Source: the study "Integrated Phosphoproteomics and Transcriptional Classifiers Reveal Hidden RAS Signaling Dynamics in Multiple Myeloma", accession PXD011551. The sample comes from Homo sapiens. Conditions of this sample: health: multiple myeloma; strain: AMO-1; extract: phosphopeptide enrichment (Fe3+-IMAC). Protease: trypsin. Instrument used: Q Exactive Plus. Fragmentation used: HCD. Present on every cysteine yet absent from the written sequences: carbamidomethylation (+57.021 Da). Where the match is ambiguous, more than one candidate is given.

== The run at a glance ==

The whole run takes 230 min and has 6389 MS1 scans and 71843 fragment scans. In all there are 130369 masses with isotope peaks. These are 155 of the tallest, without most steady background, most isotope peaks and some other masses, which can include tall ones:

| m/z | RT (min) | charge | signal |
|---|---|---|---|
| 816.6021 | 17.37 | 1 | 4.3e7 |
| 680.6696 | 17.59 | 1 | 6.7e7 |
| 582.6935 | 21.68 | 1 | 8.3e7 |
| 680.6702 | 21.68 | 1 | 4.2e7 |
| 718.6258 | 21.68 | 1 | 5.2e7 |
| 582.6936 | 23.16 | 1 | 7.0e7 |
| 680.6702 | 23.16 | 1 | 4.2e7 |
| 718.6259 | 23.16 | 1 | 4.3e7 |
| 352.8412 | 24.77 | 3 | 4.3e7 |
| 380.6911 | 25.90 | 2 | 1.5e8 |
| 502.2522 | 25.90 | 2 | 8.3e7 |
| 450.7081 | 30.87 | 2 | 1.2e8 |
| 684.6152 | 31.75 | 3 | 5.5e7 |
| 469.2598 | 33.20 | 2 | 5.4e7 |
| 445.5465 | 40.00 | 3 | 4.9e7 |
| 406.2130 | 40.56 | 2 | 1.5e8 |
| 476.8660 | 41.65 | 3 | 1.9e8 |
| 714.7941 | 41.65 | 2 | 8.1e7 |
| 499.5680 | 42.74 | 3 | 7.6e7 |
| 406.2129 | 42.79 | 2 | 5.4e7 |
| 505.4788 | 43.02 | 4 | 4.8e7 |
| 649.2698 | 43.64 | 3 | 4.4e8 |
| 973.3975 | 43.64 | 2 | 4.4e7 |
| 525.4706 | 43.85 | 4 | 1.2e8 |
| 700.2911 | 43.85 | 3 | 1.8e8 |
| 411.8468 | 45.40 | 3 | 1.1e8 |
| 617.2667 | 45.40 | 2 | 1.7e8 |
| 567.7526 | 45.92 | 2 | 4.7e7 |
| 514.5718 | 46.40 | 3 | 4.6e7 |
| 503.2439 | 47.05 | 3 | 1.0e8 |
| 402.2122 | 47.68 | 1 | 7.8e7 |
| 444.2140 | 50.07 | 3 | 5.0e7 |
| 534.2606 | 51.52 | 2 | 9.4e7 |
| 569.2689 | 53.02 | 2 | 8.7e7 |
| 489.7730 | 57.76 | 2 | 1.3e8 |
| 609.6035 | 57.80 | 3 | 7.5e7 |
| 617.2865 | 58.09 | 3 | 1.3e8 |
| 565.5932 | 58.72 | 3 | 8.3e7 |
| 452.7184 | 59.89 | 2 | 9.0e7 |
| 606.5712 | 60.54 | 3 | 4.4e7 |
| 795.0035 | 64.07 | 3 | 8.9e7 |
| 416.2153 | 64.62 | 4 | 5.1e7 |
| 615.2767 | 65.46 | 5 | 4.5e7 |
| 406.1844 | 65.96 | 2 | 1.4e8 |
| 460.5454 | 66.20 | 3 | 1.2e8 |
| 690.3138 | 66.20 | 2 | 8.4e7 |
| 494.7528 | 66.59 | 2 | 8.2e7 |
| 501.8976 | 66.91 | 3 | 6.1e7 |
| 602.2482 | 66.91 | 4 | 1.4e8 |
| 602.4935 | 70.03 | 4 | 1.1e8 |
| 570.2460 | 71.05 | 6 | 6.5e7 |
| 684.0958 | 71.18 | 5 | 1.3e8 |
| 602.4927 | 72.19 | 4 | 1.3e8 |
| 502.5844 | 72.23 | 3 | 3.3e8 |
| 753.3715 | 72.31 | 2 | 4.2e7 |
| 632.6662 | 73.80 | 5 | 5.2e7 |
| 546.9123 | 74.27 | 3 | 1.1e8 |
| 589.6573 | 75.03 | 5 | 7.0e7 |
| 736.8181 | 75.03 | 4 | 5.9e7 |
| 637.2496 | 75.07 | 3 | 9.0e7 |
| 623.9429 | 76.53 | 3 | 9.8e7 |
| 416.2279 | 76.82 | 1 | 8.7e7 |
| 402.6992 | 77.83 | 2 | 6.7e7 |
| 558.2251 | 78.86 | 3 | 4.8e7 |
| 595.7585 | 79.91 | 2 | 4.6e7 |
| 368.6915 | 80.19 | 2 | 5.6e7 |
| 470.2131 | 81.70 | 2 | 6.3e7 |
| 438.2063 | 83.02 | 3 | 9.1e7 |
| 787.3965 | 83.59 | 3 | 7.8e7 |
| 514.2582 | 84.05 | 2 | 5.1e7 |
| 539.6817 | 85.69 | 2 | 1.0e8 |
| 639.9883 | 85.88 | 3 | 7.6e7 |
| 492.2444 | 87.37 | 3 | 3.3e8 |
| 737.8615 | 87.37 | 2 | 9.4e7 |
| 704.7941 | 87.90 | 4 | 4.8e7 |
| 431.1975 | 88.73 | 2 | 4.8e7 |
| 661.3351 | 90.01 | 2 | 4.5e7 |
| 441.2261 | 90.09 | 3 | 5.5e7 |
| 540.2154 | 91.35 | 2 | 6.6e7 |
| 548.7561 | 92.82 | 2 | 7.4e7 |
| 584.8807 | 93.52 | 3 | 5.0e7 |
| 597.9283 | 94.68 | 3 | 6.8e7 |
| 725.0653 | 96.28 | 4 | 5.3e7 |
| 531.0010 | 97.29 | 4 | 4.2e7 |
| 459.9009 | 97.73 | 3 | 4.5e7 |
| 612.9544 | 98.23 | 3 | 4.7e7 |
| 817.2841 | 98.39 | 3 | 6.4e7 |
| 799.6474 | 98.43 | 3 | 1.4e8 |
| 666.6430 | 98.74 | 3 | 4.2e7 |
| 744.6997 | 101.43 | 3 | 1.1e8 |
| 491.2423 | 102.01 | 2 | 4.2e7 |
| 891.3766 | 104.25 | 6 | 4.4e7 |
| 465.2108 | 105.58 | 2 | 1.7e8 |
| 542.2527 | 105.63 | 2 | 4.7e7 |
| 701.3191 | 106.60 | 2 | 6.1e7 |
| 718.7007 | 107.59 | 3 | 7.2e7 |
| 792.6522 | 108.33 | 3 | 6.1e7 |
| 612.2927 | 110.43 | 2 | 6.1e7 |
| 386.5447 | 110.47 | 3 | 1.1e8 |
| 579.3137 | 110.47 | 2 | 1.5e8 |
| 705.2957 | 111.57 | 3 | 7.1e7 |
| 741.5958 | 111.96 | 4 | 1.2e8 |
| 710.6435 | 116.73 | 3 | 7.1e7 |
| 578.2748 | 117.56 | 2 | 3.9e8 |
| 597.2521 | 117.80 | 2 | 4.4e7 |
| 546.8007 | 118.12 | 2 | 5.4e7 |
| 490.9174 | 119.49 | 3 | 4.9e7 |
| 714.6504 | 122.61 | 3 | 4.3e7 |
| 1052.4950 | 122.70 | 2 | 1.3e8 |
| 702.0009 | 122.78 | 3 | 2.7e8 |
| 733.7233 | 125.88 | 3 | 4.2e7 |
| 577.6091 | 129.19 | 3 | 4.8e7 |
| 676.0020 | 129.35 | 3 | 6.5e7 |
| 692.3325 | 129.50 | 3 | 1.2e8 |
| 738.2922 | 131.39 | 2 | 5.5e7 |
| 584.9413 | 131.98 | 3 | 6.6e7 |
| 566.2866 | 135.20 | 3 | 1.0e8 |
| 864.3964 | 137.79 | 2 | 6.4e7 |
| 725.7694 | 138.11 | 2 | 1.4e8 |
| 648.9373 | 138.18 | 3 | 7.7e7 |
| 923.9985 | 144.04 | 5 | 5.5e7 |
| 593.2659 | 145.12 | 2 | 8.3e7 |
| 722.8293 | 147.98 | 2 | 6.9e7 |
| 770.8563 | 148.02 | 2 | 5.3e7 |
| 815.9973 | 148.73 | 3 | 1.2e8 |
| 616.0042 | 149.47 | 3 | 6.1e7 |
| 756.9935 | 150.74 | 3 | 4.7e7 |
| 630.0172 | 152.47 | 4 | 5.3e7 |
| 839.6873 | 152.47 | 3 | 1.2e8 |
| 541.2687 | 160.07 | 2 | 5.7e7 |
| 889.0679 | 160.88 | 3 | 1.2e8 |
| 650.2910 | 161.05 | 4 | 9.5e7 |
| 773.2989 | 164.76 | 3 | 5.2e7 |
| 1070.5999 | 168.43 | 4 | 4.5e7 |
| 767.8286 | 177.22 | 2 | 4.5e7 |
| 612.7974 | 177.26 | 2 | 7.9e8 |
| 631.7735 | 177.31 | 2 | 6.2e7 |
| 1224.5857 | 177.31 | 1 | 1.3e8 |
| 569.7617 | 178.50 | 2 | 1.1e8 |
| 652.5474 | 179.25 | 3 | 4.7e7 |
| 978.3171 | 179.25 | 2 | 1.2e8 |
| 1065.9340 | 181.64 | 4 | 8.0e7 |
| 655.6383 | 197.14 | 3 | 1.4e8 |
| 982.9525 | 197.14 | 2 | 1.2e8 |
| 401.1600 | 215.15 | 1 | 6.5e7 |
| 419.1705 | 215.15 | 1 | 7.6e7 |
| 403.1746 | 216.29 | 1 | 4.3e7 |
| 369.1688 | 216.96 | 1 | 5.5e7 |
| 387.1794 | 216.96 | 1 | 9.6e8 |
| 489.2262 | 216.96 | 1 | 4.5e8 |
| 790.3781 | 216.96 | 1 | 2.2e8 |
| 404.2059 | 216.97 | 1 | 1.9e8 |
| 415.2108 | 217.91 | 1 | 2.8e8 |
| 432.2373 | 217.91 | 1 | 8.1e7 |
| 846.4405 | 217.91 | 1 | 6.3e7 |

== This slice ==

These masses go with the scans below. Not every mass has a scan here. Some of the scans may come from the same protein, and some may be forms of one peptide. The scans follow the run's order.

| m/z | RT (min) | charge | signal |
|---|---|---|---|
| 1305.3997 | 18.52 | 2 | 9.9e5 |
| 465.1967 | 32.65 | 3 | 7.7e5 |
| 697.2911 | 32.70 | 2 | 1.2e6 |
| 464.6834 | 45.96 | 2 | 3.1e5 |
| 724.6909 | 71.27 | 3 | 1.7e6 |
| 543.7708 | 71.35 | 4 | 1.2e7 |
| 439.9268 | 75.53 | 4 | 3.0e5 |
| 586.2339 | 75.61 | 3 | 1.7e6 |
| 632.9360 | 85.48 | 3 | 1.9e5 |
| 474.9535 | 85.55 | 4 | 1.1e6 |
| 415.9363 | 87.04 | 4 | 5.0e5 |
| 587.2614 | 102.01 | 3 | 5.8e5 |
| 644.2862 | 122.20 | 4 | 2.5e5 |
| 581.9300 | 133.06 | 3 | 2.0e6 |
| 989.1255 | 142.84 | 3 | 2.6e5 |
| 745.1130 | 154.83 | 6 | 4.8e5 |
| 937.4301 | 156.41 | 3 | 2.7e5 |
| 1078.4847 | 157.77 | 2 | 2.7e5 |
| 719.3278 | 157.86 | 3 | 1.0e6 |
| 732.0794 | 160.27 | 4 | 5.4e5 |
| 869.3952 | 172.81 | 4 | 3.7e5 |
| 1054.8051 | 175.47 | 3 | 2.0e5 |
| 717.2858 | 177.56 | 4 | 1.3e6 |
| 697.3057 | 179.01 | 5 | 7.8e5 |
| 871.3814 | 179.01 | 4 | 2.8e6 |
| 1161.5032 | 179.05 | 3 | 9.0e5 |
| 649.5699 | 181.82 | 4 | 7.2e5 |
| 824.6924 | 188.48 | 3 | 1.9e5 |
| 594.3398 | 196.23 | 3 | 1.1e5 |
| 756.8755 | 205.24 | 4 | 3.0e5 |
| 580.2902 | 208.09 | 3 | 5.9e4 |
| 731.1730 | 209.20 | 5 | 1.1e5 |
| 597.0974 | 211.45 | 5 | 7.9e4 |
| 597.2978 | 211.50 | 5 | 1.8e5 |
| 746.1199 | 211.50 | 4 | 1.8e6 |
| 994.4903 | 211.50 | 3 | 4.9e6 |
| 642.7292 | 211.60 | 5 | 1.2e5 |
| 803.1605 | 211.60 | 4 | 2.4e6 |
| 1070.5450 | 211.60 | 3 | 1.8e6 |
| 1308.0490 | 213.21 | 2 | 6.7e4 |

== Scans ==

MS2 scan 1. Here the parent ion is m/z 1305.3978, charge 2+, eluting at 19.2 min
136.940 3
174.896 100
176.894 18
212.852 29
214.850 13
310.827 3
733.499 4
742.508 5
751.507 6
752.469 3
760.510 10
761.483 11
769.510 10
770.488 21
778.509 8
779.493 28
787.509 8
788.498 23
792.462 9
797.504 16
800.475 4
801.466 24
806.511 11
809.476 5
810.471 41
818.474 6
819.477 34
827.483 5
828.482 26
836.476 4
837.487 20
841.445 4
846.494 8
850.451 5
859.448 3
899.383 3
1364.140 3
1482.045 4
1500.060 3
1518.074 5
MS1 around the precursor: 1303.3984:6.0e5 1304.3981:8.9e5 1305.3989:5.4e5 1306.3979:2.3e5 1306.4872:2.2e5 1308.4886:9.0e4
First choice: unknown

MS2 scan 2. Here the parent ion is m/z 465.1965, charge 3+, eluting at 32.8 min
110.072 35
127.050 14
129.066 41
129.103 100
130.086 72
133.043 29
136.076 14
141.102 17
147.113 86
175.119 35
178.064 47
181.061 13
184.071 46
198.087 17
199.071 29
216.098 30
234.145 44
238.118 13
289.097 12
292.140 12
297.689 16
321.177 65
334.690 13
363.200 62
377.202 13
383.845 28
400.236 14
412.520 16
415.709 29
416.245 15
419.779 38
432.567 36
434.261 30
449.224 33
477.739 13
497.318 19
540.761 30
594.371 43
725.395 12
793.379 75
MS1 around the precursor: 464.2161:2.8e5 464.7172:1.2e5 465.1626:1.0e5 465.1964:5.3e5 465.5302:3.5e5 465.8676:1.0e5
First choice: TNS[Phospho]GGGDGPHISSK [98%]
Peak annotations:
147.113 y(1)
234.145 y(2)
321.177 y(3)
434.261 y(4)
334.690 y(6)^2
725.395 y(7)
363.200 y(7)^2
449.224 y(9)^2
477.739 y(10)^2
216.098 b(2)
129.103 y(1)-H2O
130.086 y(1)-NH3
416.245 y(4)-H2O
540.761 y(12)-H3PO4^2
198.087 b(2)-H2O
199.071 b(2)-NH3
292.140 internal-GPH
110.072 H immonium

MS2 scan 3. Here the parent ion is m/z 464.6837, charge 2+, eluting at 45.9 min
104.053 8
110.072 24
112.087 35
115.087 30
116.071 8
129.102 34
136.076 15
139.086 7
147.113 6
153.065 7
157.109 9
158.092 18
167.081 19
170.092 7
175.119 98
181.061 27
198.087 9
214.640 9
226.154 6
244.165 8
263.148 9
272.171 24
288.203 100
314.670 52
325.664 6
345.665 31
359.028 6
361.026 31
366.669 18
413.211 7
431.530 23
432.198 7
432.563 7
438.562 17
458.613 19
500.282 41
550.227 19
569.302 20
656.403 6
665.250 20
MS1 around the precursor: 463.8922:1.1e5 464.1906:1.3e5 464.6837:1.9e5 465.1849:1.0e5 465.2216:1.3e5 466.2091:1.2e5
First choice: NM[Oxidation]S[Phospho]PDLR [99%]
Peak annotations:
175.119 y(1)
288.203 y(2)
500.282 y(4)
157.109 y(1)-H2O
158.092 y(1)-NH3
569.302 y(5)-H3PO4
198.087 b(2)-CH4SO
104.053 M immonium
112.087 R-NH3 immonium

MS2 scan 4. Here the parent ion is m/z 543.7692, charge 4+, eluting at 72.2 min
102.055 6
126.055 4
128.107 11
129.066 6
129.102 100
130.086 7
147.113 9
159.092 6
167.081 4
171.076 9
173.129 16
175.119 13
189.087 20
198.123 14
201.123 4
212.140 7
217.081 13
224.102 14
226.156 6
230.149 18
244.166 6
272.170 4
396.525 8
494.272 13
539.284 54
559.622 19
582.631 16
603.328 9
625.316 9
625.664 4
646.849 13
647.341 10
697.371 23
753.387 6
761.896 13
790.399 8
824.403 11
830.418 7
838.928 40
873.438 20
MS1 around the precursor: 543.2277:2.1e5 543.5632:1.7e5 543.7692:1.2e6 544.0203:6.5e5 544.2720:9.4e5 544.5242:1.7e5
First choice: VTKS[Phospho]PGETSKPRPFAGGGYR [99%]
Peak annotations:
175.119 y(1)
824.403 y(8)
539.284 y(10)^2
603.328 y(11)^2
646.849 y(12)^2
697.371 y(13)^2
761.896 y(14)^2
790.399 y(15)^2
838.928 y(16)^2
559.622 y(16)^3
201.123 b(2)
753.387 y(14)-NH3^2
830.418 y(16)-NH3^2
873.438 y(17)-H3PO4^2
173.129 a(2)
129.066 internal-AG
171.076 internal-TS-H2O
189.087 internal-TS
212.140 internal-TK-H2O
226.156 internal-KP
230.149 internal-TK
102.055 E immonium

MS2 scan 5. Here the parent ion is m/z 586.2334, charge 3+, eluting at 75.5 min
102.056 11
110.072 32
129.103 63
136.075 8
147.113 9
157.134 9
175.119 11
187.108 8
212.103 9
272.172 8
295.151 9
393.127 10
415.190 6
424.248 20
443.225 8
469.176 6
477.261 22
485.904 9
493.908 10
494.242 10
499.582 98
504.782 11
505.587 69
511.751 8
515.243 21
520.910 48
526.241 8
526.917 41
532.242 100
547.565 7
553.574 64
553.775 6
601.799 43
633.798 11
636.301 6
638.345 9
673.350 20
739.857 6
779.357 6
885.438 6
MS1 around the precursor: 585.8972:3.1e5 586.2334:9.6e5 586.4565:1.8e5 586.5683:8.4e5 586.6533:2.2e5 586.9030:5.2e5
First choice: S[Phospho]RS[Phospho]PM[Oxidation]HYMYRPR [98%]
Peak annotations:
175.119 y(1)
272.172 y(2)
885.438 y(6)
443.225 y(6)^2
511.751 y(7)^2
633.798 y(9)^2
601.799 y(9)-CH4SO^2
393.127 b(3)-H3PO4
469.176 b(7)-H3PO4^2
553.574 precursor-H3PO4^3
110.072 H immonium
136.075 Y immonium

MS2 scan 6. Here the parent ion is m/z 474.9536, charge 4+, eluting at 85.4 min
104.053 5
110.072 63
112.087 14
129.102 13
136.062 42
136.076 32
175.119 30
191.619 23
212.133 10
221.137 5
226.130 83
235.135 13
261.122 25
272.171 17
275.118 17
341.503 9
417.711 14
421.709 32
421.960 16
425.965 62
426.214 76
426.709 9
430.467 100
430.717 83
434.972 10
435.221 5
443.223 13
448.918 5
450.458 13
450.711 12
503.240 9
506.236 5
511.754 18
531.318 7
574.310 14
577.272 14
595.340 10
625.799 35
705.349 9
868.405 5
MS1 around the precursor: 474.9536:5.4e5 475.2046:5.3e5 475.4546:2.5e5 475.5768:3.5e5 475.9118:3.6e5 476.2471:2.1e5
Relative to scan 5, this peptide measures about 140.11 Da heavier. The peaks in common include scan 5's y(1), y(2), y(6)^2 and y(7)^2.
First choice: RS[Phospho]RS[Phospho]PMHYMYRPR [99%]
Peak annotations:
175.119 y(1)
272.171 y(2)
443.223 y(6)^2
511.754 y(7)^2
341.503 y(7)^3
577.272 y(8)^2
625.799 y(9)^2
574.310 y(4)-NH3
705.349 y(5)-NH3
868.405 y(6)-NH3
503.240 y(7)-NH3^2
226.130 b(2)-H3PO4
191.619 b(3)-H3PO4^2
275.118 b(4)-H3PO4^2
450.458 precursor-H3PO4^4
104.053 M immonium
110.072 H immonium
112.087 R-NH3 immonium
136.076 Y immonium
450.711 precursor-H3PO4^4 isotope

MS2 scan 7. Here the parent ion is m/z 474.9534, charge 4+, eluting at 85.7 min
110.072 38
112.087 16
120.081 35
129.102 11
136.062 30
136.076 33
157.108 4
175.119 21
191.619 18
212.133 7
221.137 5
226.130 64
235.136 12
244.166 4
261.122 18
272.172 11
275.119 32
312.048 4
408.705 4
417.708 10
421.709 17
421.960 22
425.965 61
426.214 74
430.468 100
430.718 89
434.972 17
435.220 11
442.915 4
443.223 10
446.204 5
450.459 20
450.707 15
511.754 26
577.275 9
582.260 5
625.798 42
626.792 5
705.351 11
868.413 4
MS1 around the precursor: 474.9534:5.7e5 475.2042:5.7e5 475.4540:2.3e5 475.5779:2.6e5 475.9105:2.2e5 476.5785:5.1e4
The same precursor as scan 6 and at about the same time. Recurring here: that scan's y(1), y(2), y(6)^2, y(7)^2, y(8)^2 and y(9)^2.
First choice: RS[Phospho]RS[Phospho]PMHYMYRPR [99%]
Peak annotations:
175.119 y(1)
272.172 y(2)
443.223 y(6)^2
511.754 y(7)^2
577.275 y(8)^2
625.798 y(9)^2
157.108 y(1)-H2O
705.351 y(5)-NH3
868.413 y(6)-NH3
226.130 b(2)-H3PO4
191.619 b(3)-H3PO4^2
275.119 b(4)-H3PO4^2
450.459 precursor-H3PO4^4
110.072 H immonium
112.087 R-NH3 immonium
136.076 Y immonium
450.707 precursor-H3PO4^4 isotope

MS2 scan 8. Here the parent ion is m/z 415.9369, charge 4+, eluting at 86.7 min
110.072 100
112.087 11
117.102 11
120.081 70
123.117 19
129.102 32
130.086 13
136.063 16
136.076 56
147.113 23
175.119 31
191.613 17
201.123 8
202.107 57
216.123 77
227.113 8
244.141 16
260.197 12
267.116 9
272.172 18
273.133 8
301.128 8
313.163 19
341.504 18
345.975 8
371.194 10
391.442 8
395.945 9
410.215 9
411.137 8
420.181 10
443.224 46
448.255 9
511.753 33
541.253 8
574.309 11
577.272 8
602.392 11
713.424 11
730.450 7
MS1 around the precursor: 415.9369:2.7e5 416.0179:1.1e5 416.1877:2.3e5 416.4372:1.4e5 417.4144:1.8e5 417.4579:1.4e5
Compared with scan 5, this peptide measures about 95.96 Da lighter. Recurring here: scan 5's y(1), y(2), y(6)^2 and y(7)^2.
First choice: SRS[Phospho]PMHYMYRPR [99%]
Peak annotations:
175.119 y(1)
272.172 y(2)
443.224 y(6)^2
511.753 y(7)^2
341.504 y(7)^3
577.272 y(8)^2
244.141 b(2)
411.137 b(3)
574.309 y(4)-NH3
227.113 b(2)-NH3
313.163 b(3)-H3PO4
410.215 b(4)-H3PO4
541.253 b(5)-H3PO4
391.442 precursor-H3PO4^4
273.133 internal-HY-CO
301.128 internal-HY
110.072 H immonium
112.087 R-NH3 immonium
136.076 Y immonium

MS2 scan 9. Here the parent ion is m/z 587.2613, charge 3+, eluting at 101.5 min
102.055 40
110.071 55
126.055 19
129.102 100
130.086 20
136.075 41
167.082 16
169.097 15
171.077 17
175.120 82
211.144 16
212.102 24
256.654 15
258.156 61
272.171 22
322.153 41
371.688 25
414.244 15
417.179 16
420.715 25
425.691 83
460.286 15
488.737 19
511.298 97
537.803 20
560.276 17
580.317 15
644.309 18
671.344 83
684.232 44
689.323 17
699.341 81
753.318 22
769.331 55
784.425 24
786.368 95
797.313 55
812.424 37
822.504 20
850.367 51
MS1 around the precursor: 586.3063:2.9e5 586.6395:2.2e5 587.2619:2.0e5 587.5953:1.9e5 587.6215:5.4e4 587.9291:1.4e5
First choice: RSES[Phospho]SGILPNTTDM[Oxidation]R [40%]; else RS[Phospho]ESSGILPNTTDM[Oxidation]R [30%]; else RSESS[Phospho]GILPNTTDM[Oxidation]R [15%]
Peak annotations, taking the likeliest candidate:
175.120 y(1)
322.153 y(2)
753.318 y(6)
850.367 y(7)
425.691 y(7)^2
684.232 b(6)
797.313 b(7)
258.156 y(2)-CH4SO
689.323 y(6)-CH4SO
786.368 y(7)-CH4SO
417.179 y(7)-NH3^2
699.341 b(7)-H3PO4
812.424 b(8)-H3PO4
102.055 E immonium

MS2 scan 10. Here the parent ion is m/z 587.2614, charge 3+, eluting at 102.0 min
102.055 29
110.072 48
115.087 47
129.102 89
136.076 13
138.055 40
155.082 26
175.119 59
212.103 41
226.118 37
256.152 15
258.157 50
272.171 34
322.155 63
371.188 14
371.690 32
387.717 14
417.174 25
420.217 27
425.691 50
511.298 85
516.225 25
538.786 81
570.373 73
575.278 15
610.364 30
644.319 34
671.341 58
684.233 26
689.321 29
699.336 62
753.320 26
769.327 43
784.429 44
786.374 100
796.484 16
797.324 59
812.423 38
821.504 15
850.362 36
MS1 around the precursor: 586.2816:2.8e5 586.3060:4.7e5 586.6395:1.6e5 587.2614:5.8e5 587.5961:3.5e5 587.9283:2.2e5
First choice: RSES[Phospho]SGILPNTTDM[Oxidation]R [40%]; else RS[Phospho]ESSGILPNTTDM[Oxidation]R [30%]; else RSESS[Phospho]GILPNTTDM[Oxidation]R [20%]
Peak annotations, taking the likeliest candidate:
175.119 y(1)
322.155 y(2)
753.320 y(6)
850.362 y(7)
425.691 y(7)^2
684.233 b(6)
797.324 b(7)
258.157 y(2)-CH4SO
575.278 y(5)-CH4SO
689.321 y(6)-CH4SO
786.374 y(7)-CH4SO
417.174 y(7)-NH3^2
699.336 b(7)-H3PO4
812.423 b(8)-H3PO4
769.327 a(7)
102.055 E immonium

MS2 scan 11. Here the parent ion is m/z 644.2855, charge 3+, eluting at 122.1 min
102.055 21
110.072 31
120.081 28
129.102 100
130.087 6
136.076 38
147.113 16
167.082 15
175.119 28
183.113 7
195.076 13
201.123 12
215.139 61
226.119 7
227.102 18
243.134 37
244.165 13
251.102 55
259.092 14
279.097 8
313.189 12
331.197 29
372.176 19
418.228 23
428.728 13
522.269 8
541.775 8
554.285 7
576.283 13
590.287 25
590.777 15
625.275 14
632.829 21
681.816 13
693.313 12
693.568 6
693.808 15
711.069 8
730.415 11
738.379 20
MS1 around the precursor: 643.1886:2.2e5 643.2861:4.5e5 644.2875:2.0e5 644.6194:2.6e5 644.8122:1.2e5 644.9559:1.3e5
First choice: IEEVLS[Phospho]PEGS[Phospho]PSKSPSK [95%]
Peak annotations:
147.113 y(1)
331.197 y(3)
418.228 y(4)
730.415 y(7)
243.134 b(2)
372.176 b(3)
129.102 y(1)-H2O
130.087 y(1)-NH3
313.189 y(3)-H2O
428.728 y(9)-H3PO4^2
541.775 y(11)-H3PO4^2
625.275 y(12)-H3PO4^2
681.816 y(13)-H3PO4^2
215.139 a(2)
102.055 E immonium

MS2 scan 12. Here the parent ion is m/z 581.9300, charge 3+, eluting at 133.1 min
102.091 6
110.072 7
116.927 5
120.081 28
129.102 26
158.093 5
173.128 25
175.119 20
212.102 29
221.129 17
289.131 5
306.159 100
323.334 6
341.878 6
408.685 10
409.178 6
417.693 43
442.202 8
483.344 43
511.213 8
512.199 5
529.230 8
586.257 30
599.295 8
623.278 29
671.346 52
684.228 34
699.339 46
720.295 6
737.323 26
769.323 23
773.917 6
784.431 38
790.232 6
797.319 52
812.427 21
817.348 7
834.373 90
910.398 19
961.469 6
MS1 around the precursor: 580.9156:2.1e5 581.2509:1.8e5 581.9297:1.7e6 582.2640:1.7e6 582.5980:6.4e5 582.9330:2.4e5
First choice: RSES[Phospho]SGILPNTTDMR [45%]; else RS[Phospho]ESSGILPNTTDMR [35%]; else RSESS[Phospho]GILPNTTDMR [20%]
Peak annotations, taking the likeliest candidate:
175.119 y(1)
306.159 y(2)
623.278 y(5)
737.323 y(6)
834.373 y(7)
417.693 y(7)^2
684.228 b(6)
797.319 b(7)
910.398 b(8)
158.093 y(1)-NH3
289.131 y(2)-NH3
720.295 y(6)-NH3
817.348 y(7)-NH3
408.685 y(7)-H2O^2
409.178 y(7)-NH3^2
442.202 b(4)-H3PO4
529.230 b(5)-H3PO4
586.257 b(6)-H3PO4
699.339 b(7)-H3PO4
812.427 b(8)-H3PO4
769.323 a(7)
212.102 internal-PN

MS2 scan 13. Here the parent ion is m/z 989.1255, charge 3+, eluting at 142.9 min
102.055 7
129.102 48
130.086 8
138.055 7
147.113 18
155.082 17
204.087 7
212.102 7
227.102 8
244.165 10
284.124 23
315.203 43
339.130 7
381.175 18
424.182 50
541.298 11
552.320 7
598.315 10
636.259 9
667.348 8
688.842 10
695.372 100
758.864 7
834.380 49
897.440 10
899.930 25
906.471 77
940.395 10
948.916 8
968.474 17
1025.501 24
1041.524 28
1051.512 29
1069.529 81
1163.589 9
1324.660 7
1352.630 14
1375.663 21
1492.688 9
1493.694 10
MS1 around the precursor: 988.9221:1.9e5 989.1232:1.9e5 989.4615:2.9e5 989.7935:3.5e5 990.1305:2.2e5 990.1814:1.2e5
First choice: RAPVQDTEATPGEGT[Phospho]PDGSLPNPGPEPAK [98%]
Peak annotations:
147.113 y(1)
315.203 y(3)
541.298 y(5)
598.315 y(6)
695.372 y(7)
906.471 y(9)
1163.589 y(12)
1375.663 y(14)
948.916 y(19)^2
552.320 b(5)
667.348 b(6)
897.440 b(8)
968.474 b(9)
1069.529 b(10)
1352.630 b(13)
129.102 y(1)-H2O
130.086 y(1)-NH3
899.930 y(19)-H3PO4^2
940.395 y(19)-NH3^2
1051.512 b(10)-H2O
1492.688 b(15)-H3PO4
1041.524 a(10)
155.082 internal-PG
212.102 internal-PN
227.102 internal-PE
284.124 internal-PGE
381.175 internal-PGPE
102.055 E immonium
1493.694 b(15)-H3PO4 isotope

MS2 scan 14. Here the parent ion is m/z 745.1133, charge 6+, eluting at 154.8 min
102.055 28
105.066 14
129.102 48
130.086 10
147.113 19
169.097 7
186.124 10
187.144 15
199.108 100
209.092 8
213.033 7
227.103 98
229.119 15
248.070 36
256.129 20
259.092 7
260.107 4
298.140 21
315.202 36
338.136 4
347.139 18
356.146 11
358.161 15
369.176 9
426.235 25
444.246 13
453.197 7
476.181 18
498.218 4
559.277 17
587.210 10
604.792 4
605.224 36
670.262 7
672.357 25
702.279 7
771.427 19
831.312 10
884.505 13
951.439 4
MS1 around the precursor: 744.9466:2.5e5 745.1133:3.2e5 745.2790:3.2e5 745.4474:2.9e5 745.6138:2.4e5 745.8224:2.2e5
First choice: no reliable match

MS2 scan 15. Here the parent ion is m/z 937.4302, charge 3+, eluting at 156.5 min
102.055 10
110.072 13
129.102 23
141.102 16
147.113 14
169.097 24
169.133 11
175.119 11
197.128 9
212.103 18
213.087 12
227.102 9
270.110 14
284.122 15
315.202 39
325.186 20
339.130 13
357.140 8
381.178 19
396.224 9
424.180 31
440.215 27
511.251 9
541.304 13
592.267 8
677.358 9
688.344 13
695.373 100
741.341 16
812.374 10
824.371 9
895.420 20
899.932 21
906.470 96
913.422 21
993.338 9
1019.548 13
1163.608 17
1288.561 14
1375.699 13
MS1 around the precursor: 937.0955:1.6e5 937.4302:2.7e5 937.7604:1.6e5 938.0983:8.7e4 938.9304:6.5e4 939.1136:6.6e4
First choice: APVQDTEATPGEGT[Phospho]PDGSLPNPGPEPAK picked at isotope +1 [95%]
Peak annotations:
147.113 y(1)
315.202 y(3)
541.304 y(5)
695.373 y(7)
906.470 y(9)
1019.548 y(10)
1163.608 y(12)
1375.699 y(14)
688.344 y(14)^2
169.097 b(2)
396.224 b(4)
511.251 b(5)
741.341 b(7)
812.374 b(8)
913.422 b(9)
129.102 y(1)-H2O
677.358 y(7)-H2O
899.932 y(19)-H3PO4^2
895.420 b(9)-H2O
141.102 a(2)
169.133 internal-PV-CO
197.128 internal-PV
212.103 internal-PN
213.087 internal-PD
227.102 internal-PE
270.110 internal-PDG
284.122 internal-PGE
325.186 internal-PVQ
357.140 internal-PDGS
381.178 internal-PGPE
440.215 internal-PVQD
102.055 E immonium

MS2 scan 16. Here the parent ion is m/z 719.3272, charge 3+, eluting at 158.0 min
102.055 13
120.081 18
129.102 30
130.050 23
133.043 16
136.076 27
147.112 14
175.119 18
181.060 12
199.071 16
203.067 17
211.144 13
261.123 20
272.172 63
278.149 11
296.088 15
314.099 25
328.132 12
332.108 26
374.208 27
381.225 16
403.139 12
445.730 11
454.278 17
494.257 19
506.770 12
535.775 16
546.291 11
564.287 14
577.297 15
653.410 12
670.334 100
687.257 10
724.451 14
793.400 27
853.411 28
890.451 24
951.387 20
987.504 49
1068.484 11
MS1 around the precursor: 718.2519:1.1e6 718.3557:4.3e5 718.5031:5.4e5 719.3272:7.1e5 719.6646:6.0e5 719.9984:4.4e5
First choice: [Acetyl]-SSDASQGVITT[Phospho]PPPPSMPHK [85%]
Peak annotations:
147.112 y(1)
381.225 y(3)
793.400 y(7)
890.451 y(8)
445.730 y(8)^2
987.504 y(9)
494.257 y(9)^2
130.050 b(1)
332.108 b(3)
403.139 b(4)
129.102 y(1)-H2O
535.775 y(10)-H3PO4^2
199.071 b(2)-H2O
314.099 b(3)-H2O
102.055 a(1)

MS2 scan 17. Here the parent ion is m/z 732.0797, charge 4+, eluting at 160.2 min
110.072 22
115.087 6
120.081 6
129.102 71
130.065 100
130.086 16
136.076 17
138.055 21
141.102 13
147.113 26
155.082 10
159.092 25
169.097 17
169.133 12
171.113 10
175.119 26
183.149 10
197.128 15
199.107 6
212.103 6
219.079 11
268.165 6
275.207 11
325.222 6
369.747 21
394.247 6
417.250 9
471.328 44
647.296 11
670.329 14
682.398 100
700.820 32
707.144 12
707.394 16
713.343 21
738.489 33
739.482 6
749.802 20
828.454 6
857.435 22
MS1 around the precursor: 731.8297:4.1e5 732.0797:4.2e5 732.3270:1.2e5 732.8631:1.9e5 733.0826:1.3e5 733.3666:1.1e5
First choice: TPNLVKHSPSEDKMS[Phospho]PAS[Phospho]PIDDIER picked at isotope +2 [10%]; else TPNLVKHS[Phospho]PSEDKMSPAS[Phospho]PIDDIER picked at isotope +2 [10%]; else TPNLVKHS[Phospho]PSEDKMS[Phospho]PASPIDDIER picked at isotope +2 [5%]
Peak annotations, taking the likeliest candidate:
175.119 y(1)
417.250 y(3)
647.296 y(5)
857.435 y(7)
199.107 b(2)
171.113 a(2)
110.072 H immonium

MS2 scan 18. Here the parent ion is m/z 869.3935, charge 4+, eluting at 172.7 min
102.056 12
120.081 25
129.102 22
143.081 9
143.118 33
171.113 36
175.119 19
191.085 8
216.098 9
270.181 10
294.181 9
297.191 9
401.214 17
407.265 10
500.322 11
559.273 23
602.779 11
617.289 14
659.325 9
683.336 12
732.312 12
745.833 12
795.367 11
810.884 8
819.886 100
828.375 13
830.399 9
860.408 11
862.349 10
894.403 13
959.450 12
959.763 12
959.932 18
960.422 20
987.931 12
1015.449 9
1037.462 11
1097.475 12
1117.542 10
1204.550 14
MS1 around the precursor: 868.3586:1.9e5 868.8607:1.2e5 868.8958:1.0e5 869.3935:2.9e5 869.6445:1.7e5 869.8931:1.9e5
First choice: AVVTEPAKGEEAFQMS[Phospho]EVDEESGLKDSEPER picked at isotope +1 [90%]
Peak annotations:
175.119 y(1)
401.214 y(3)
617.289 y(5)
732.312 y(6)
860.408 y(7)
1117.542 y(10)
559.273 y(10)^2
745.833 y(13)^2
795.367 y(14)^2
171.113 b(2)
270.181 b(3)
894.403 y(16)-H3PO4^2
1097.475 y(19)-H3PO4^2
143.118 a(2)
297.191 internal-PAK
102.056 E immonium
120.081 F immonium

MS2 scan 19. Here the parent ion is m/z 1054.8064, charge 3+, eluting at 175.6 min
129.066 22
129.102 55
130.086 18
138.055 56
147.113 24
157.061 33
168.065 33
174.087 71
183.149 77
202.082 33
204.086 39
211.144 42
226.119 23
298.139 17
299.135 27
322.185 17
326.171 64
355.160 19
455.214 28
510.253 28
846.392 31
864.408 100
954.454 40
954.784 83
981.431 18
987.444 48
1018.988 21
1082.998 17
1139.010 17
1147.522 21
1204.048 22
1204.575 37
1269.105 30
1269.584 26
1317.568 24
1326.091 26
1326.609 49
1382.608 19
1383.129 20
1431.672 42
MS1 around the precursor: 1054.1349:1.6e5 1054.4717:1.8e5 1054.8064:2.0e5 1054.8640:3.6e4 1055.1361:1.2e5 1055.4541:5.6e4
First choice: NSPLDELEEGEIRSDSETS[Phospho]KPQESFEK picked at isotope +2 [30%]; else NSPLDELEEGEIRSDS[Phospho]ETSKPQESFEK picked at isotope +2 [20%]; else NSPLDELEEGEIRS[Phospho]DSETSKPQESFEK picked at isotope +2 [20%]; else NSPLDELEEGEIRSDSET[Phospho]SKPQESFEK picked at isotope +2 [10%]
Peak annotations, taking the likeliest candidate:
147.113 y(1)
510.253 y(4)
864.408 y(7)
1317.568 y(22)^2
202.082 b(2)
299.135 b(3)
1326.609 b(12)
1326.091 b(23)^2
129.102 y(1)-H2O
130.086 y(1)-NH3
846.392 y(7)-H2O
1082.998 y(19)-H3PO4^2
1147.522 y(20)-H3PO4^2
1204.048 y(21)-H3PO4^2
174.087 a(2)
326.171 internal-PLD
355.160 internal-PQE
455.214 internal-PLDE

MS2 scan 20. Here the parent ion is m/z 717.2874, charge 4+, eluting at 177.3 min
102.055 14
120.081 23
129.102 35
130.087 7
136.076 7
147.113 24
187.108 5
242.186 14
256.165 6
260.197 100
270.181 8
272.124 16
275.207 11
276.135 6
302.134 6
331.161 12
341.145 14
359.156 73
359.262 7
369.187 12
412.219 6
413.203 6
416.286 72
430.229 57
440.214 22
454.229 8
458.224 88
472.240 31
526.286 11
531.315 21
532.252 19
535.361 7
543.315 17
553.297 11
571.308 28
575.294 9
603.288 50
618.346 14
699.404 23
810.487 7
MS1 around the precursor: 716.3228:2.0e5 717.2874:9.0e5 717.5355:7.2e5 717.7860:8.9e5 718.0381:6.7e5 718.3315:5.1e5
First choice: RPDYAPM[Oxidation]ES[Phospho]S[Phospho]DEEDEEFQFIKK [90%]
Peak annotations:
147.113 y(1)
275.207 y(2)
535.361 y(4)
810.487 y(6)
369.187 b(3)
532.252 b(4)
603.288 b(5)
129.102 y(1)-H2O
130.087 y(1)-NH3
575.294 a(5)
102.055 E immonium
120.081 F immonium
136.076 Y immonium

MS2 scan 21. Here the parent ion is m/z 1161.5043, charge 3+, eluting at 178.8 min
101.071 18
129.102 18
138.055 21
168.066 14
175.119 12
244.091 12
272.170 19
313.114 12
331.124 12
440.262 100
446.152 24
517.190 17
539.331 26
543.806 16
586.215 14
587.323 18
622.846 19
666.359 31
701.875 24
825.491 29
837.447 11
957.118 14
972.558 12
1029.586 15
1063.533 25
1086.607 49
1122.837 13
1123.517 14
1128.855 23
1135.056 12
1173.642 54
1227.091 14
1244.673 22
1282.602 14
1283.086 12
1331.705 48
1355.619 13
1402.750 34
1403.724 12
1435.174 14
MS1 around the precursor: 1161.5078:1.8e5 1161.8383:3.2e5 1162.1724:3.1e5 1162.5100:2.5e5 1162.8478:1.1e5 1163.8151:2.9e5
First choice: DSQDASAEQS[Phospho]DHDDEVASLASASGGFGTKVPAPR [85%]; else DSQDAS[Phospho]AEQSDHDDEVASLASASGGFGTKVPAPR [10%]
Peak annotations, taking the likeliest candidate:
175.119 y(1)
272.170 y(2)
440.262 y(4)
539.331 y(5)
825.491 y(8)
972.558 y(9)
1029.586 y(10)
1086.607 y(11)
543.806 y(11)^2
1173.642 y(12)
587.323 y(12)^2
1244.673 y(13)
622.846 y(13)^2
1331.705 y(14)
666.359 y(14)^2
1402.750 y(15)
701.875 y(15)^2
837.447 y(18)^2
1135.056 y(23)^2
331.124 b(3)
446.152 b(4)
517.190 b(5)
1227.091 y(25)-H3PO4^2
1355.619 y(27)-H3PO4^2
313.114 b(3)-H2O
586.215 b(6)-H2O
1128.855 precursor-H3PO4^3
244.091 internal-QD
101.071 Q immonium

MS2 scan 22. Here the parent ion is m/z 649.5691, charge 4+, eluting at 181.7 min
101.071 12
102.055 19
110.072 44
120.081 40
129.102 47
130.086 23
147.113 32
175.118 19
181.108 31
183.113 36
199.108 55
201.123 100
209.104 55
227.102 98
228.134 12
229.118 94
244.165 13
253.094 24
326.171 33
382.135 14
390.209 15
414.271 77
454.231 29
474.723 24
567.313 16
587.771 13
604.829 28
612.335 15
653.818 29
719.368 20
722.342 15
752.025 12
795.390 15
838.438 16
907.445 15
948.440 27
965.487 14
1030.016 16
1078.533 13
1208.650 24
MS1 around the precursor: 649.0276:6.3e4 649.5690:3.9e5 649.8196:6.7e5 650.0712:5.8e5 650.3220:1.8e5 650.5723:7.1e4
First choice: IDLPEVQIEHDPELEKES[Phospho]PGLK [90%]
Peak annotations:
147.113 y(1)
414.271 y(4)
653.818 y(11)^2
752.025 y(19)^3
229.118 b(2)
129.102 y(1)-H2O
130.086 y(1)-NH3
612.335 y(6)-H3PO4
1208.650 y(11)-H3PO4
604.829 y(11)-H3PO4^2
795.390 y(14)-H3PO4^2
1030.016 y(18)-H3PO4^2
201.123 a(2)
199.108 internal-PE-CO
227.102 internal-PE
228.134 internal-VQ
253.094 internal-HD
326.171 internal-DLP
382.135 internal-EHD
454.231 internal-PEVQ
567.313 internal-PEVQI
101.071 Q immonium
102.055 E immonium
110.072 H immonium

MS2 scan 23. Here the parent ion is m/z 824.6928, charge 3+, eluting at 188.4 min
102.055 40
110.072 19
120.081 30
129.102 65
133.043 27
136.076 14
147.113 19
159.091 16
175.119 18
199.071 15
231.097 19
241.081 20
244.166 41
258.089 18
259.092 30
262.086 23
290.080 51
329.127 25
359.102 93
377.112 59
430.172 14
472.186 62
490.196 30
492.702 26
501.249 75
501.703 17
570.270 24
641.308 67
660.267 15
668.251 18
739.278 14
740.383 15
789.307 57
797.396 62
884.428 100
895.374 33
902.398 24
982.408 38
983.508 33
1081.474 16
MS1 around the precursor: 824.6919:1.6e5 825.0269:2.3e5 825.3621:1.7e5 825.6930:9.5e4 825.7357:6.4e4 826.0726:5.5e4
First choice: CESIPACTTEELVSGVAS[Phospho]PCPK [99%]
Peak annotations:
147.113 y(1)
244.166 y(2)
501.249 y(4)
668.251 y(5)
739.278 y(6)
895.374 y(8)
982.408 y(9)
1081.474 y(10)
290.080 b(2)
377.112 b(3)
490.196 b(4)
129.102 y(1)-H2O
570.270 y(5)-H3PO4
641.308 y(6)-H3PO4
740.383 y(7)-H3PO4
797.396 y(8)-H3PO4
884.428 y(9)-H3PO4
359.102 b(3)-H2O
472.186 b(4)-H2O
133.043 a(1)
262.086 a(2)
231.097 internal-TE
241.081 internal-EE-H2O
258.089 internal-PC
259.092 internal-EE
329.127 internal-PAC
660.267 internal-PACTTE
102.055 E immonium

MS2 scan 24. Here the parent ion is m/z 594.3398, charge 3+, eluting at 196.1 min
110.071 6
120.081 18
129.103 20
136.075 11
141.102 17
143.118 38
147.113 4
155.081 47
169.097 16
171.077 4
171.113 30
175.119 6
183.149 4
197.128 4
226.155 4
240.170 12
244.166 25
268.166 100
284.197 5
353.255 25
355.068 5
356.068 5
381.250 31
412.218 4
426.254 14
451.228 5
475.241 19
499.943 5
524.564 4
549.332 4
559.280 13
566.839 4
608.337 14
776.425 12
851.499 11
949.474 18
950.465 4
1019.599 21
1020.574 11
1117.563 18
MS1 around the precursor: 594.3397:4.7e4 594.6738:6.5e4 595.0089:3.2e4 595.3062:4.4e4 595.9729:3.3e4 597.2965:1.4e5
First choice: GLLPGLLPAPADKLT[Phospho]PK [99%]
Peak annotations:
147.113 y(1)
244.166 y(2)
949.474 y(8)
475.241 y(8)^2
1117.563 y(10)
499.943 y(14)^3
171.113 b(2)
284.197 b(3)
381.250 b(4)
129.103 y(1)-H2O
226.155 y(2)-H2O
851.499 y(8)-H3PO4
426.254 y(8)-H3PO4^2
566.839 y(11)-H3PO4^2
143.118 a(2)
353.255 a(4)
141.102 internal-PA-CO
155.081 internal-PG
169.097 internal-PA
268.166 internal-LPG
412.218 internal-PADK

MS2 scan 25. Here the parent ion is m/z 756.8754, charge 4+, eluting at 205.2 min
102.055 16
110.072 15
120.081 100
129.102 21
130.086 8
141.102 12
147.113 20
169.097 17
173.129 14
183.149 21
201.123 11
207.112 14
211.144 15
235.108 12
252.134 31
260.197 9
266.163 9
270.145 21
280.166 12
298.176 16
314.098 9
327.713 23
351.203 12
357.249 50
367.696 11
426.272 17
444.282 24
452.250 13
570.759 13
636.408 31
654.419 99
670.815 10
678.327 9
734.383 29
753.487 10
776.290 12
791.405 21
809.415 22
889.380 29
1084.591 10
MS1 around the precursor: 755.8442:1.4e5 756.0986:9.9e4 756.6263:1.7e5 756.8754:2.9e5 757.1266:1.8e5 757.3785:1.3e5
First choice: HKS[Phospho]DVEIPATVTAFSFEDDTVPLSPLK picked at isotope +1 [75%]; else HKSDVEIPATVTAFS[Phospho]FEDDTVPLSPLK picked at isotope +1 [5%]
Peak annotations, taking the likeliest candidate:
147.113 y(1)
260.197 y(2)
357.249 y(3)
444.282 y(4)
654.419 y(6)
327.713 y(6)^2
753.487 y(7)
1084.591 y(10)
266.163 b(2)
776.290 b(6)
889.380 b(7)
129.102 y(1)-H2O
130.086 y(1)-NH3
426.272 y(4)-H2O
636.408 y(6)-H2O
678.327 b(6)-H3PO4
791.405 b(7)-H3PO4
570.759 b(10)-H2O^2
670.815 b(12)-H2O^2
141.102 internal-PA-CO
169.097 internal-PA
173.129 internal-TV-CO
183.149 internal-IP-CO
201.123 internal-TV
207.112 internal-FS-CO
211.144 internal-IP
235.108 internal-FS
252.134 internal-PAT-H2O
270.145 internal-PAT
280.166 internal-TVP-H2O
298.176 internal-TVP
102.055 E immonium
110.072 H immonium
120.081 F immonium

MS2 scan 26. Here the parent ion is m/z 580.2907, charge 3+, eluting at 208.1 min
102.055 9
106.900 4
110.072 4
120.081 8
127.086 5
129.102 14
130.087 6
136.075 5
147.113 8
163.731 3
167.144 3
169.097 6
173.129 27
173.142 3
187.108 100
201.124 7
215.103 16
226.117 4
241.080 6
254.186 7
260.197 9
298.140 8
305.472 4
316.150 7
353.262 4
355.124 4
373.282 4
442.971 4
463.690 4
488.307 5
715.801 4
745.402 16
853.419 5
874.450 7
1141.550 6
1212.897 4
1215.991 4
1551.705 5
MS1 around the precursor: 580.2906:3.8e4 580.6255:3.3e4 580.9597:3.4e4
First choice: DVTVLS[Phospho]VAEEQDLLK [98%]
Peak annotations:
147.113 y(1)
260.197 y(2)
373.282 y(3)
488.307 y(4)
745.402 y(6)
874.450 y(7)
215.103 b(2)
316.150 b(3)
129.102 y(1)-H2O
130.087 y(1)-NH3
298.140 b(3)-H2O
187.108 a(2)
173.129 internal-VT-CO
201.124 internal-VT
102.055 E immonium

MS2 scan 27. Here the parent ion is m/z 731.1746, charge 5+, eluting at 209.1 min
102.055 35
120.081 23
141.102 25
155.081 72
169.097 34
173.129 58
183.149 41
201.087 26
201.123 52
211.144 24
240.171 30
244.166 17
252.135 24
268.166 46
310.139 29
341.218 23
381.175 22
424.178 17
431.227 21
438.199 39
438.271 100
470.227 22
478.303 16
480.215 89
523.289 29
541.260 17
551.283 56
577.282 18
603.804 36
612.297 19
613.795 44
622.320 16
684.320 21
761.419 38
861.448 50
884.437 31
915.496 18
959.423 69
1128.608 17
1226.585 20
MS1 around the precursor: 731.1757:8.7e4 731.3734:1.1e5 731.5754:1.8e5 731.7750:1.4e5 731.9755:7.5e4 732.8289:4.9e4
First choice: TVLGPDTAEPATAEAAVAPPDAGLPLPGLPAEGS[Phospho]PPPK [60%]
Peak annotations:
244.166 y(2)
341.218 y(3)
438.271 y(4)
959.423 y(9)
480.215 y(9)^2
1226.585 y(12)
613.795 y(12)^2
201.123 b(2)
884.437 b(9)
861.448 y(9)-H3PO4
431.227 y(9)-H3PO4^2
1128.608 y(12)-H3PO4
173.129 a(2)
141.102 internal-PA-CO
155.081 internal-GP
169.097 internal-PA
183.149 internal-LP-CO
201.087 internal-AE
211.144 internal-LP
268.166 internal-LGP
310.139 internal-PPD
381.175 internal-APPD
438.199 internal-PPDAG
470.227 internal-PATAE
478.303 internal-PLPGL
541.260 internal-PATAEA
551.283 internal-PPDAGL
102.055 E immonium

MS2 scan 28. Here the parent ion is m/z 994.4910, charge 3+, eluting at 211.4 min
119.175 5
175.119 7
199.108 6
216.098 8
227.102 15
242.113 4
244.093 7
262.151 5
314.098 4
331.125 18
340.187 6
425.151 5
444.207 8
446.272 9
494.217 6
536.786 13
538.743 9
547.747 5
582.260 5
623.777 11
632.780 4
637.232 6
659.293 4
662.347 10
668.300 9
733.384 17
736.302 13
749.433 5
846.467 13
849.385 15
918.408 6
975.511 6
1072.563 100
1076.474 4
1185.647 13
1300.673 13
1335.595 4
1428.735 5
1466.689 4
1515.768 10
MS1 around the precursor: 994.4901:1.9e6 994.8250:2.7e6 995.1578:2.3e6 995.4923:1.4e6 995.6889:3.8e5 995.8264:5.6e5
First choice: TRS[Phospho]PDVISSASTALSQDIPEIASEALSR [95%]
Peak annotations:
175.119 y(1)
262.151 y(2)
446.272 y(4)
662.347 y(6)
733.384 y(7)
846.467 y(8)
975.511 y(9)
1072.563 y(10)
536.786 y(10)^2
1185.647 y(11)
1300.673 y(12)
1428.735 y(13)
1515.768 y(14)
425.151 b(3)
637.232 b(5)
736.302 b(6)
849.385 b(7)
547.747 b(10)^2
1466.689 b(14)
918.408 b(8)-H2O
1076.474 b(10)-H2O
538.743 b(10)-H2O^2
582.260 b(11)-H2O^2
632.780 b(12)-H2O^2
1335.595 b(13)-H2O
668.300 b(13)-H2O^2
199.108 internal-PE-CO
216.098 internal-SQ
227.102 internal-PE
244.093 internal-QD
331.125 internal-SQD
340.187 internal-IPE
444.207 internal-LSQD

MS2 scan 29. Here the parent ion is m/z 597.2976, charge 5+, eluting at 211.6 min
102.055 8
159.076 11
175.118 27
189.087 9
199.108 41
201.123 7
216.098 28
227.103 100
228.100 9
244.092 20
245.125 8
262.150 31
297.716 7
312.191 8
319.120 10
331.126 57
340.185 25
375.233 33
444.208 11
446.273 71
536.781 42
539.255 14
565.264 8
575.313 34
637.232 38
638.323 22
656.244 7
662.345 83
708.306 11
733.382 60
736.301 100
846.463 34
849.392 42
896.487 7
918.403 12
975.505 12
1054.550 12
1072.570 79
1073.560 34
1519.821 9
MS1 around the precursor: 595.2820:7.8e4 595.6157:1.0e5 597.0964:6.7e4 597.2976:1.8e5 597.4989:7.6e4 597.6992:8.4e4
First choice: TRS[Phospho]PDVISSASTALSQDIPEIASEALSR picked at isotope +1 [85%]
Peak annotations:
175.118 y(1)
262.150 y(2)
375.233 y(3)
446.273 y(4)
575.313 y(5)
662.345 y(6)
733.382 y(7)
846.463 y(8)
975.505 y(9)
1072.570 y(10)
536.781 y(10)^2
637.232 b(5)
319.120 b(5)^2
736.301 b(6)
849.392 b(7)
245.125 y(2)-NH3
1054.550 y(10)-H2O
539.255 b(5)-H3PO4
638.323 b(6)-H3PO4
918.403 b(8)-H2O
708.306 a(6)
159.076 internal-SA
189.087 internal-ST
199.108 internal-PE-CO
201.123 internal-IS
216.098 internal-SQ
227.103 internal-PE
244.092 internal-QD
331.126 internal-SQD
340.185 internal-IPE
444.208 internal-LSQD
102.055 E immonium

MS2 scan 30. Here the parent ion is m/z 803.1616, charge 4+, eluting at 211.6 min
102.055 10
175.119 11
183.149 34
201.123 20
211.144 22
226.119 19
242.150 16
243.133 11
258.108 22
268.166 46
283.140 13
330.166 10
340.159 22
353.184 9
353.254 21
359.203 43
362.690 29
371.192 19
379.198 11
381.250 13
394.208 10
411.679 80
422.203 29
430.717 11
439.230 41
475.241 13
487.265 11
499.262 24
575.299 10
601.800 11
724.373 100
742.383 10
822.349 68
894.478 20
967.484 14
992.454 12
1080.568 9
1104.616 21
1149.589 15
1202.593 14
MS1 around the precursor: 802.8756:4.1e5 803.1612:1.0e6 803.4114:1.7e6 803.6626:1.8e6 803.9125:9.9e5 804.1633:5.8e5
First choice: GPGQVPTATSALSLELQEVEPLGLPQAS[Phospho]PSR [90%]
Peak annotations:
175.119 y(1)
359.203 y(3)
822.349 y(7)
411.679 y(7)^2
992.454 y(9)
1202.593 y(11)
601.800 y(11)^2
340.159 b(4)
439.230 b(5)
967.484 b(11)
1080.568 b(12)
499.262 y(5)-H3PO4
724.373 y(7)-H3PO4
362.690 y(7)-H3PO4^2
894.478 y(9)-H3PO4
1104.616 y(11)-H3PO4
422.203 b(5)-NH3
1149.589 b(13)-H2O
183.149 internal-PL-CO
201.123 internal-LS
211.144 internal-PL
226.119 internal-PQ
242.150 internal-LQ
243.133 internal-LE
258.108 internal-QE
268.166 internal-PLG
283.140 internal-PGQ
330.166 internal-SLE
353.184 internal-ELQ-H2O
371.192 internal-ELQ
381.250 internal-PLGL
102.055 E immonium

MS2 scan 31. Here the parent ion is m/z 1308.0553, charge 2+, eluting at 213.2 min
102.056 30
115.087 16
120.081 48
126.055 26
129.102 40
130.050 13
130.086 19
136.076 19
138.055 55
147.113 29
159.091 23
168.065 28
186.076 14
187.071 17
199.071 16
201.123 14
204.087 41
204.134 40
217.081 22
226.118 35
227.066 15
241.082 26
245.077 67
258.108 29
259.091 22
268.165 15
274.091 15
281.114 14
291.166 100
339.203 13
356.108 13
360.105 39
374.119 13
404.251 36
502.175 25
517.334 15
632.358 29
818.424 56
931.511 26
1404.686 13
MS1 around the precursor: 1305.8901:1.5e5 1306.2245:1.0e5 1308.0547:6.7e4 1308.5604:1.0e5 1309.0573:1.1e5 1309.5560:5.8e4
First choice: AADEDWDS[Phospho]ELEDDLLGEDLLSGK [90%]
Peak annotations:
147.113 y(1)
204.134 y(2)
291.166 y(3)
404.251 y(4)
517.334 y(5)
632.358 y(6)
818.424 y(8)
931.511 y(9)
258.108 b(3)
502.175 b(5)
129.102 y(1)-H2O
130.086 y(1)-NH3
115.087 a(2)
360.105 internal-DED
102.056 E immonium
159.091 W immonium

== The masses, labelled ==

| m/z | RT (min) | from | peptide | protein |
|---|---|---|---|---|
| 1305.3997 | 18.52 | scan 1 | unknown | - |
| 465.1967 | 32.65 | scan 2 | TNS[Phospho]GGGDGPHISSK | RBM33 |
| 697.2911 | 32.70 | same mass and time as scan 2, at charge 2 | TNS[Phospho]GGGDGPHISSK | RBM33 |
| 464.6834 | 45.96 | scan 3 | NM[Oxidation]S[Phospho]PDLR | ADD3 |
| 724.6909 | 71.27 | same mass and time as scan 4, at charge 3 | VTKS[Phospho]PGETSKPRPFAGGGYR | NSFL1C |
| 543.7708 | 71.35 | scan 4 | VTKS[Phospho]PGETSKPRPFAGGGYR | NSFL1C |
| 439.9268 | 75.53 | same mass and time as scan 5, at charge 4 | S[Phospho]RS[Phospho]PM[Oxidation]HYMYRPR | ZNF638 |
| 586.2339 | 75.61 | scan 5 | S[Phospho]RS[Phospho]PM[Oxidation]HYMYRPR | ZNF638 |
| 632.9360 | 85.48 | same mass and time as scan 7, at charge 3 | RS[Phospho]RS[Phospho]PMHYMYRPR | ZNF638 |
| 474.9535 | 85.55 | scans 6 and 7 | RS[Phospho]RS[Phospho]PMHYMYRPR | ZNF638 |
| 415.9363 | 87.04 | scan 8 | SRS[Phospho]PMHYMYRPR | ZNF638 |
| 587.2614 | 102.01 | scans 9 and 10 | RSES[Phospho]SGILPNTTDM[Oxidation]R (site uncertain) | AKAP1 |
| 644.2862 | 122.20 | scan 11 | IEEVLS[Phospho]PEGS[Phospho]PSKSPSK | ADD3 |
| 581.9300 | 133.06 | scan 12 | RSES[Phospho]SGILPNTTDMR (site uncertain) | AKAP1 |
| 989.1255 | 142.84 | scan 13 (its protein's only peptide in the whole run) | RAPVQDTEATPGEGT[Phospho]PDGSLPNPGPEPAK | BHLHA15 (rests on one peptide) |
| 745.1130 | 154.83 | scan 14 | unknown | - |
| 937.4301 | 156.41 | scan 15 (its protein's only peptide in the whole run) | APVQDTEATPGEGT[Phospho]PDGSLPNPGPEPAK picked at isotope +1 | BHLHA15 (rests on one peptide) |
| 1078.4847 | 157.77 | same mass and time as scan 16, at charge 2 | [Acetyl]-SSDASQGVITT[Phospho]PPPPSMPHK | ADD3 |
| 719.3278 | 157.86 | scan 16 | [Acetyl]-SSDASQGVITT[Phospho]PPPPSMPHK | ADD3 |
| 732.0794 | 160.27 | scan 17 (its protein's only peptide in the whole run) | TPNLVKHSPSEDKMS[Phospho]PAS[Phospho]PIDDIER picked at isotope +2 (only a guess) | EAF2, if the peptide is right (rests on one peptide) |
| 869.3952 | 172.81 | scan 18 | AVVTEPAKGEEAFQMS[Phospho]EVDEESGLKDSEPER picked at isotope +1 | ZNF638 |
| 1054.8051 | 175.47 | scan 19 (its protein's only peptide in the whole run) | NSPLDELEEGEIRSDSETS[Phospho]KPQESFEK picked at isotope +2 (site uncertain) | CASP8AP2 (rests on one peptide) |
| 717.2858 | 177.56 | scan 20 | RPDYAPM[Oxidation]ES[Phospho]S[Phospho]DEEDEEFQFIKK | MFAP1 |
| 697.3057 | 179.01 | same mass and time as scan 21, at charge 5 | DSQDASAEQS[Phospho]DHDDEVASLASASGGFGTKVPAPR (site uncertain) | EDC4 |
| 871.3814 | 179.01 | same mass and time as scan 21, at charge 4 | DSQDASAEQS[Phospho]DHDDEVASLASASGGFGTKVPAPR (site uncertain) | EDC4 |
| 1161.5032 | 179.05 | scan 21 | DSQDASAEQS[Phospho]DHDDEVASLASASGGFGTKVPAPR (site uncertain) | EDC4 |
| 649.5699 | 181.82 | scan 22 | IDLPEVQIEHDPELEKES[Phospho]PGLK | ZNF638 |
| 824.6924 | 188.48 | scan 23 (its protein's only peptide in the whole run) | CESIPACTTEELVSGVAS[Phospho]PCPK | CASP8AP2 (rests on one peptide) |
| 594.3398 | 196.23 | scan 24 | GLLPGLLPAPADKLT[Phospho]PK | EDC4 |
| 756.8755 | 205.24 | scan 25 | HKS[Phospho]DVEIPATVTAFSFEDDTVPLSPLK picked at isotope +1 (uncertain) | ADD3, if the peptide is right |
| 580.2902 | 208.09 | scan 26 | DVTVLS[Phospho]VAEEQDLLK | ZNF638 |
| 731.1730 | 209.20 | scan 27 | TVLGPDTAEPATAEAAVAPPDAGLPLPGLPAEGS[Phospho]PPPK (uncertain) | AKAP1, if the peptide is right |
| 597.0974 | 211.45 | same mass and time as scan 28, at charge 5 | TRS[Phospho]PDVISSASTALSQDIPEIASEALSR | EDC4 |
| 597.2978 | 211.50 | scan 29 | TRS[Phospho]PDVISSASTALSQDIPEIASEALSR picked at isotope +1 | EDC4 |
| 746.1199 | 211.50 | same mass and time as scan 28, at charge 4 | TRS[Phospho]PDVISSASTALSQDIPEIASEALSR | EDC4 |
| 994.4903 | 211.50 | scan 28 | TRS[Phospho]PDVISSASTALSQDIPEIASEALSR | EDC4 |
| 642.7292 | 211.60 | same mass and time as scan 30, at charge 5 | GPGQVPTATSALSLELQEVEPLGLPQAS[Phospho]PSR | EDC4 |
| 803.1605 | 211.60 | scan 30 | GPGQVPTATSALSLELQEVEPLGLPQAS[Phospho]PSR | EDC4 |
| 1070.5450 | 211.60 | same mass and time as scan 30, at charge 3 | GPGQVPTATSALSLELQEVEPLGLPQAS[Phospho]PSR | EDC4 |
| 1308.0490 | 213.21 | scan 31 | AADEDWDS[Phospho]ELEDDLLGEDLLSGK | RBM33 |

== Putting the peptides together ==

- Scans 2 and 31: 2 peptides of RNA-binding protein 33 (RBM33, Q96EV2). These scans cover residues 34-56 and 971-984 of its 1170 residues.
- Scans 3, 11 and 16: 3 peptides of Gamma-adducin (ADD3, Q9UEY8). These scans cover residues 2-21, 40-46 and 668-684 of its 706 residues. Scan 25 may belong here too.
- Scans 5, 6, 7, 8, 18, 22 and 26: 5 peptides of Zinc finger protein 638 (ZNF638, Q14966). These scans cover residues 507-519, 1083-1104, 1662-1676 and 1867-1897 of its 1978 residues.
- Scans 13 and 15: 2 peptides of Class A basic helix-loop-helix protein 15 (BHLHA15, Q7RTS1). These scans cover residues 11-39 of its 189 residues.
- Scans 19 and 23: 2 peptides of CASP8-associated protein 2 (CASP8AP2, Q9UKL3). These scans cover residues 927-953 and 1351-1372 of its 1982 residues.
- Scans 21, 24, 28, 29 and 30: 4 peptides of Enhancer of mRNA-decapping protein 4 (EDC4, Q6P2E9). These scans cover residues 679-754 and 870-903 of its 1401 residues.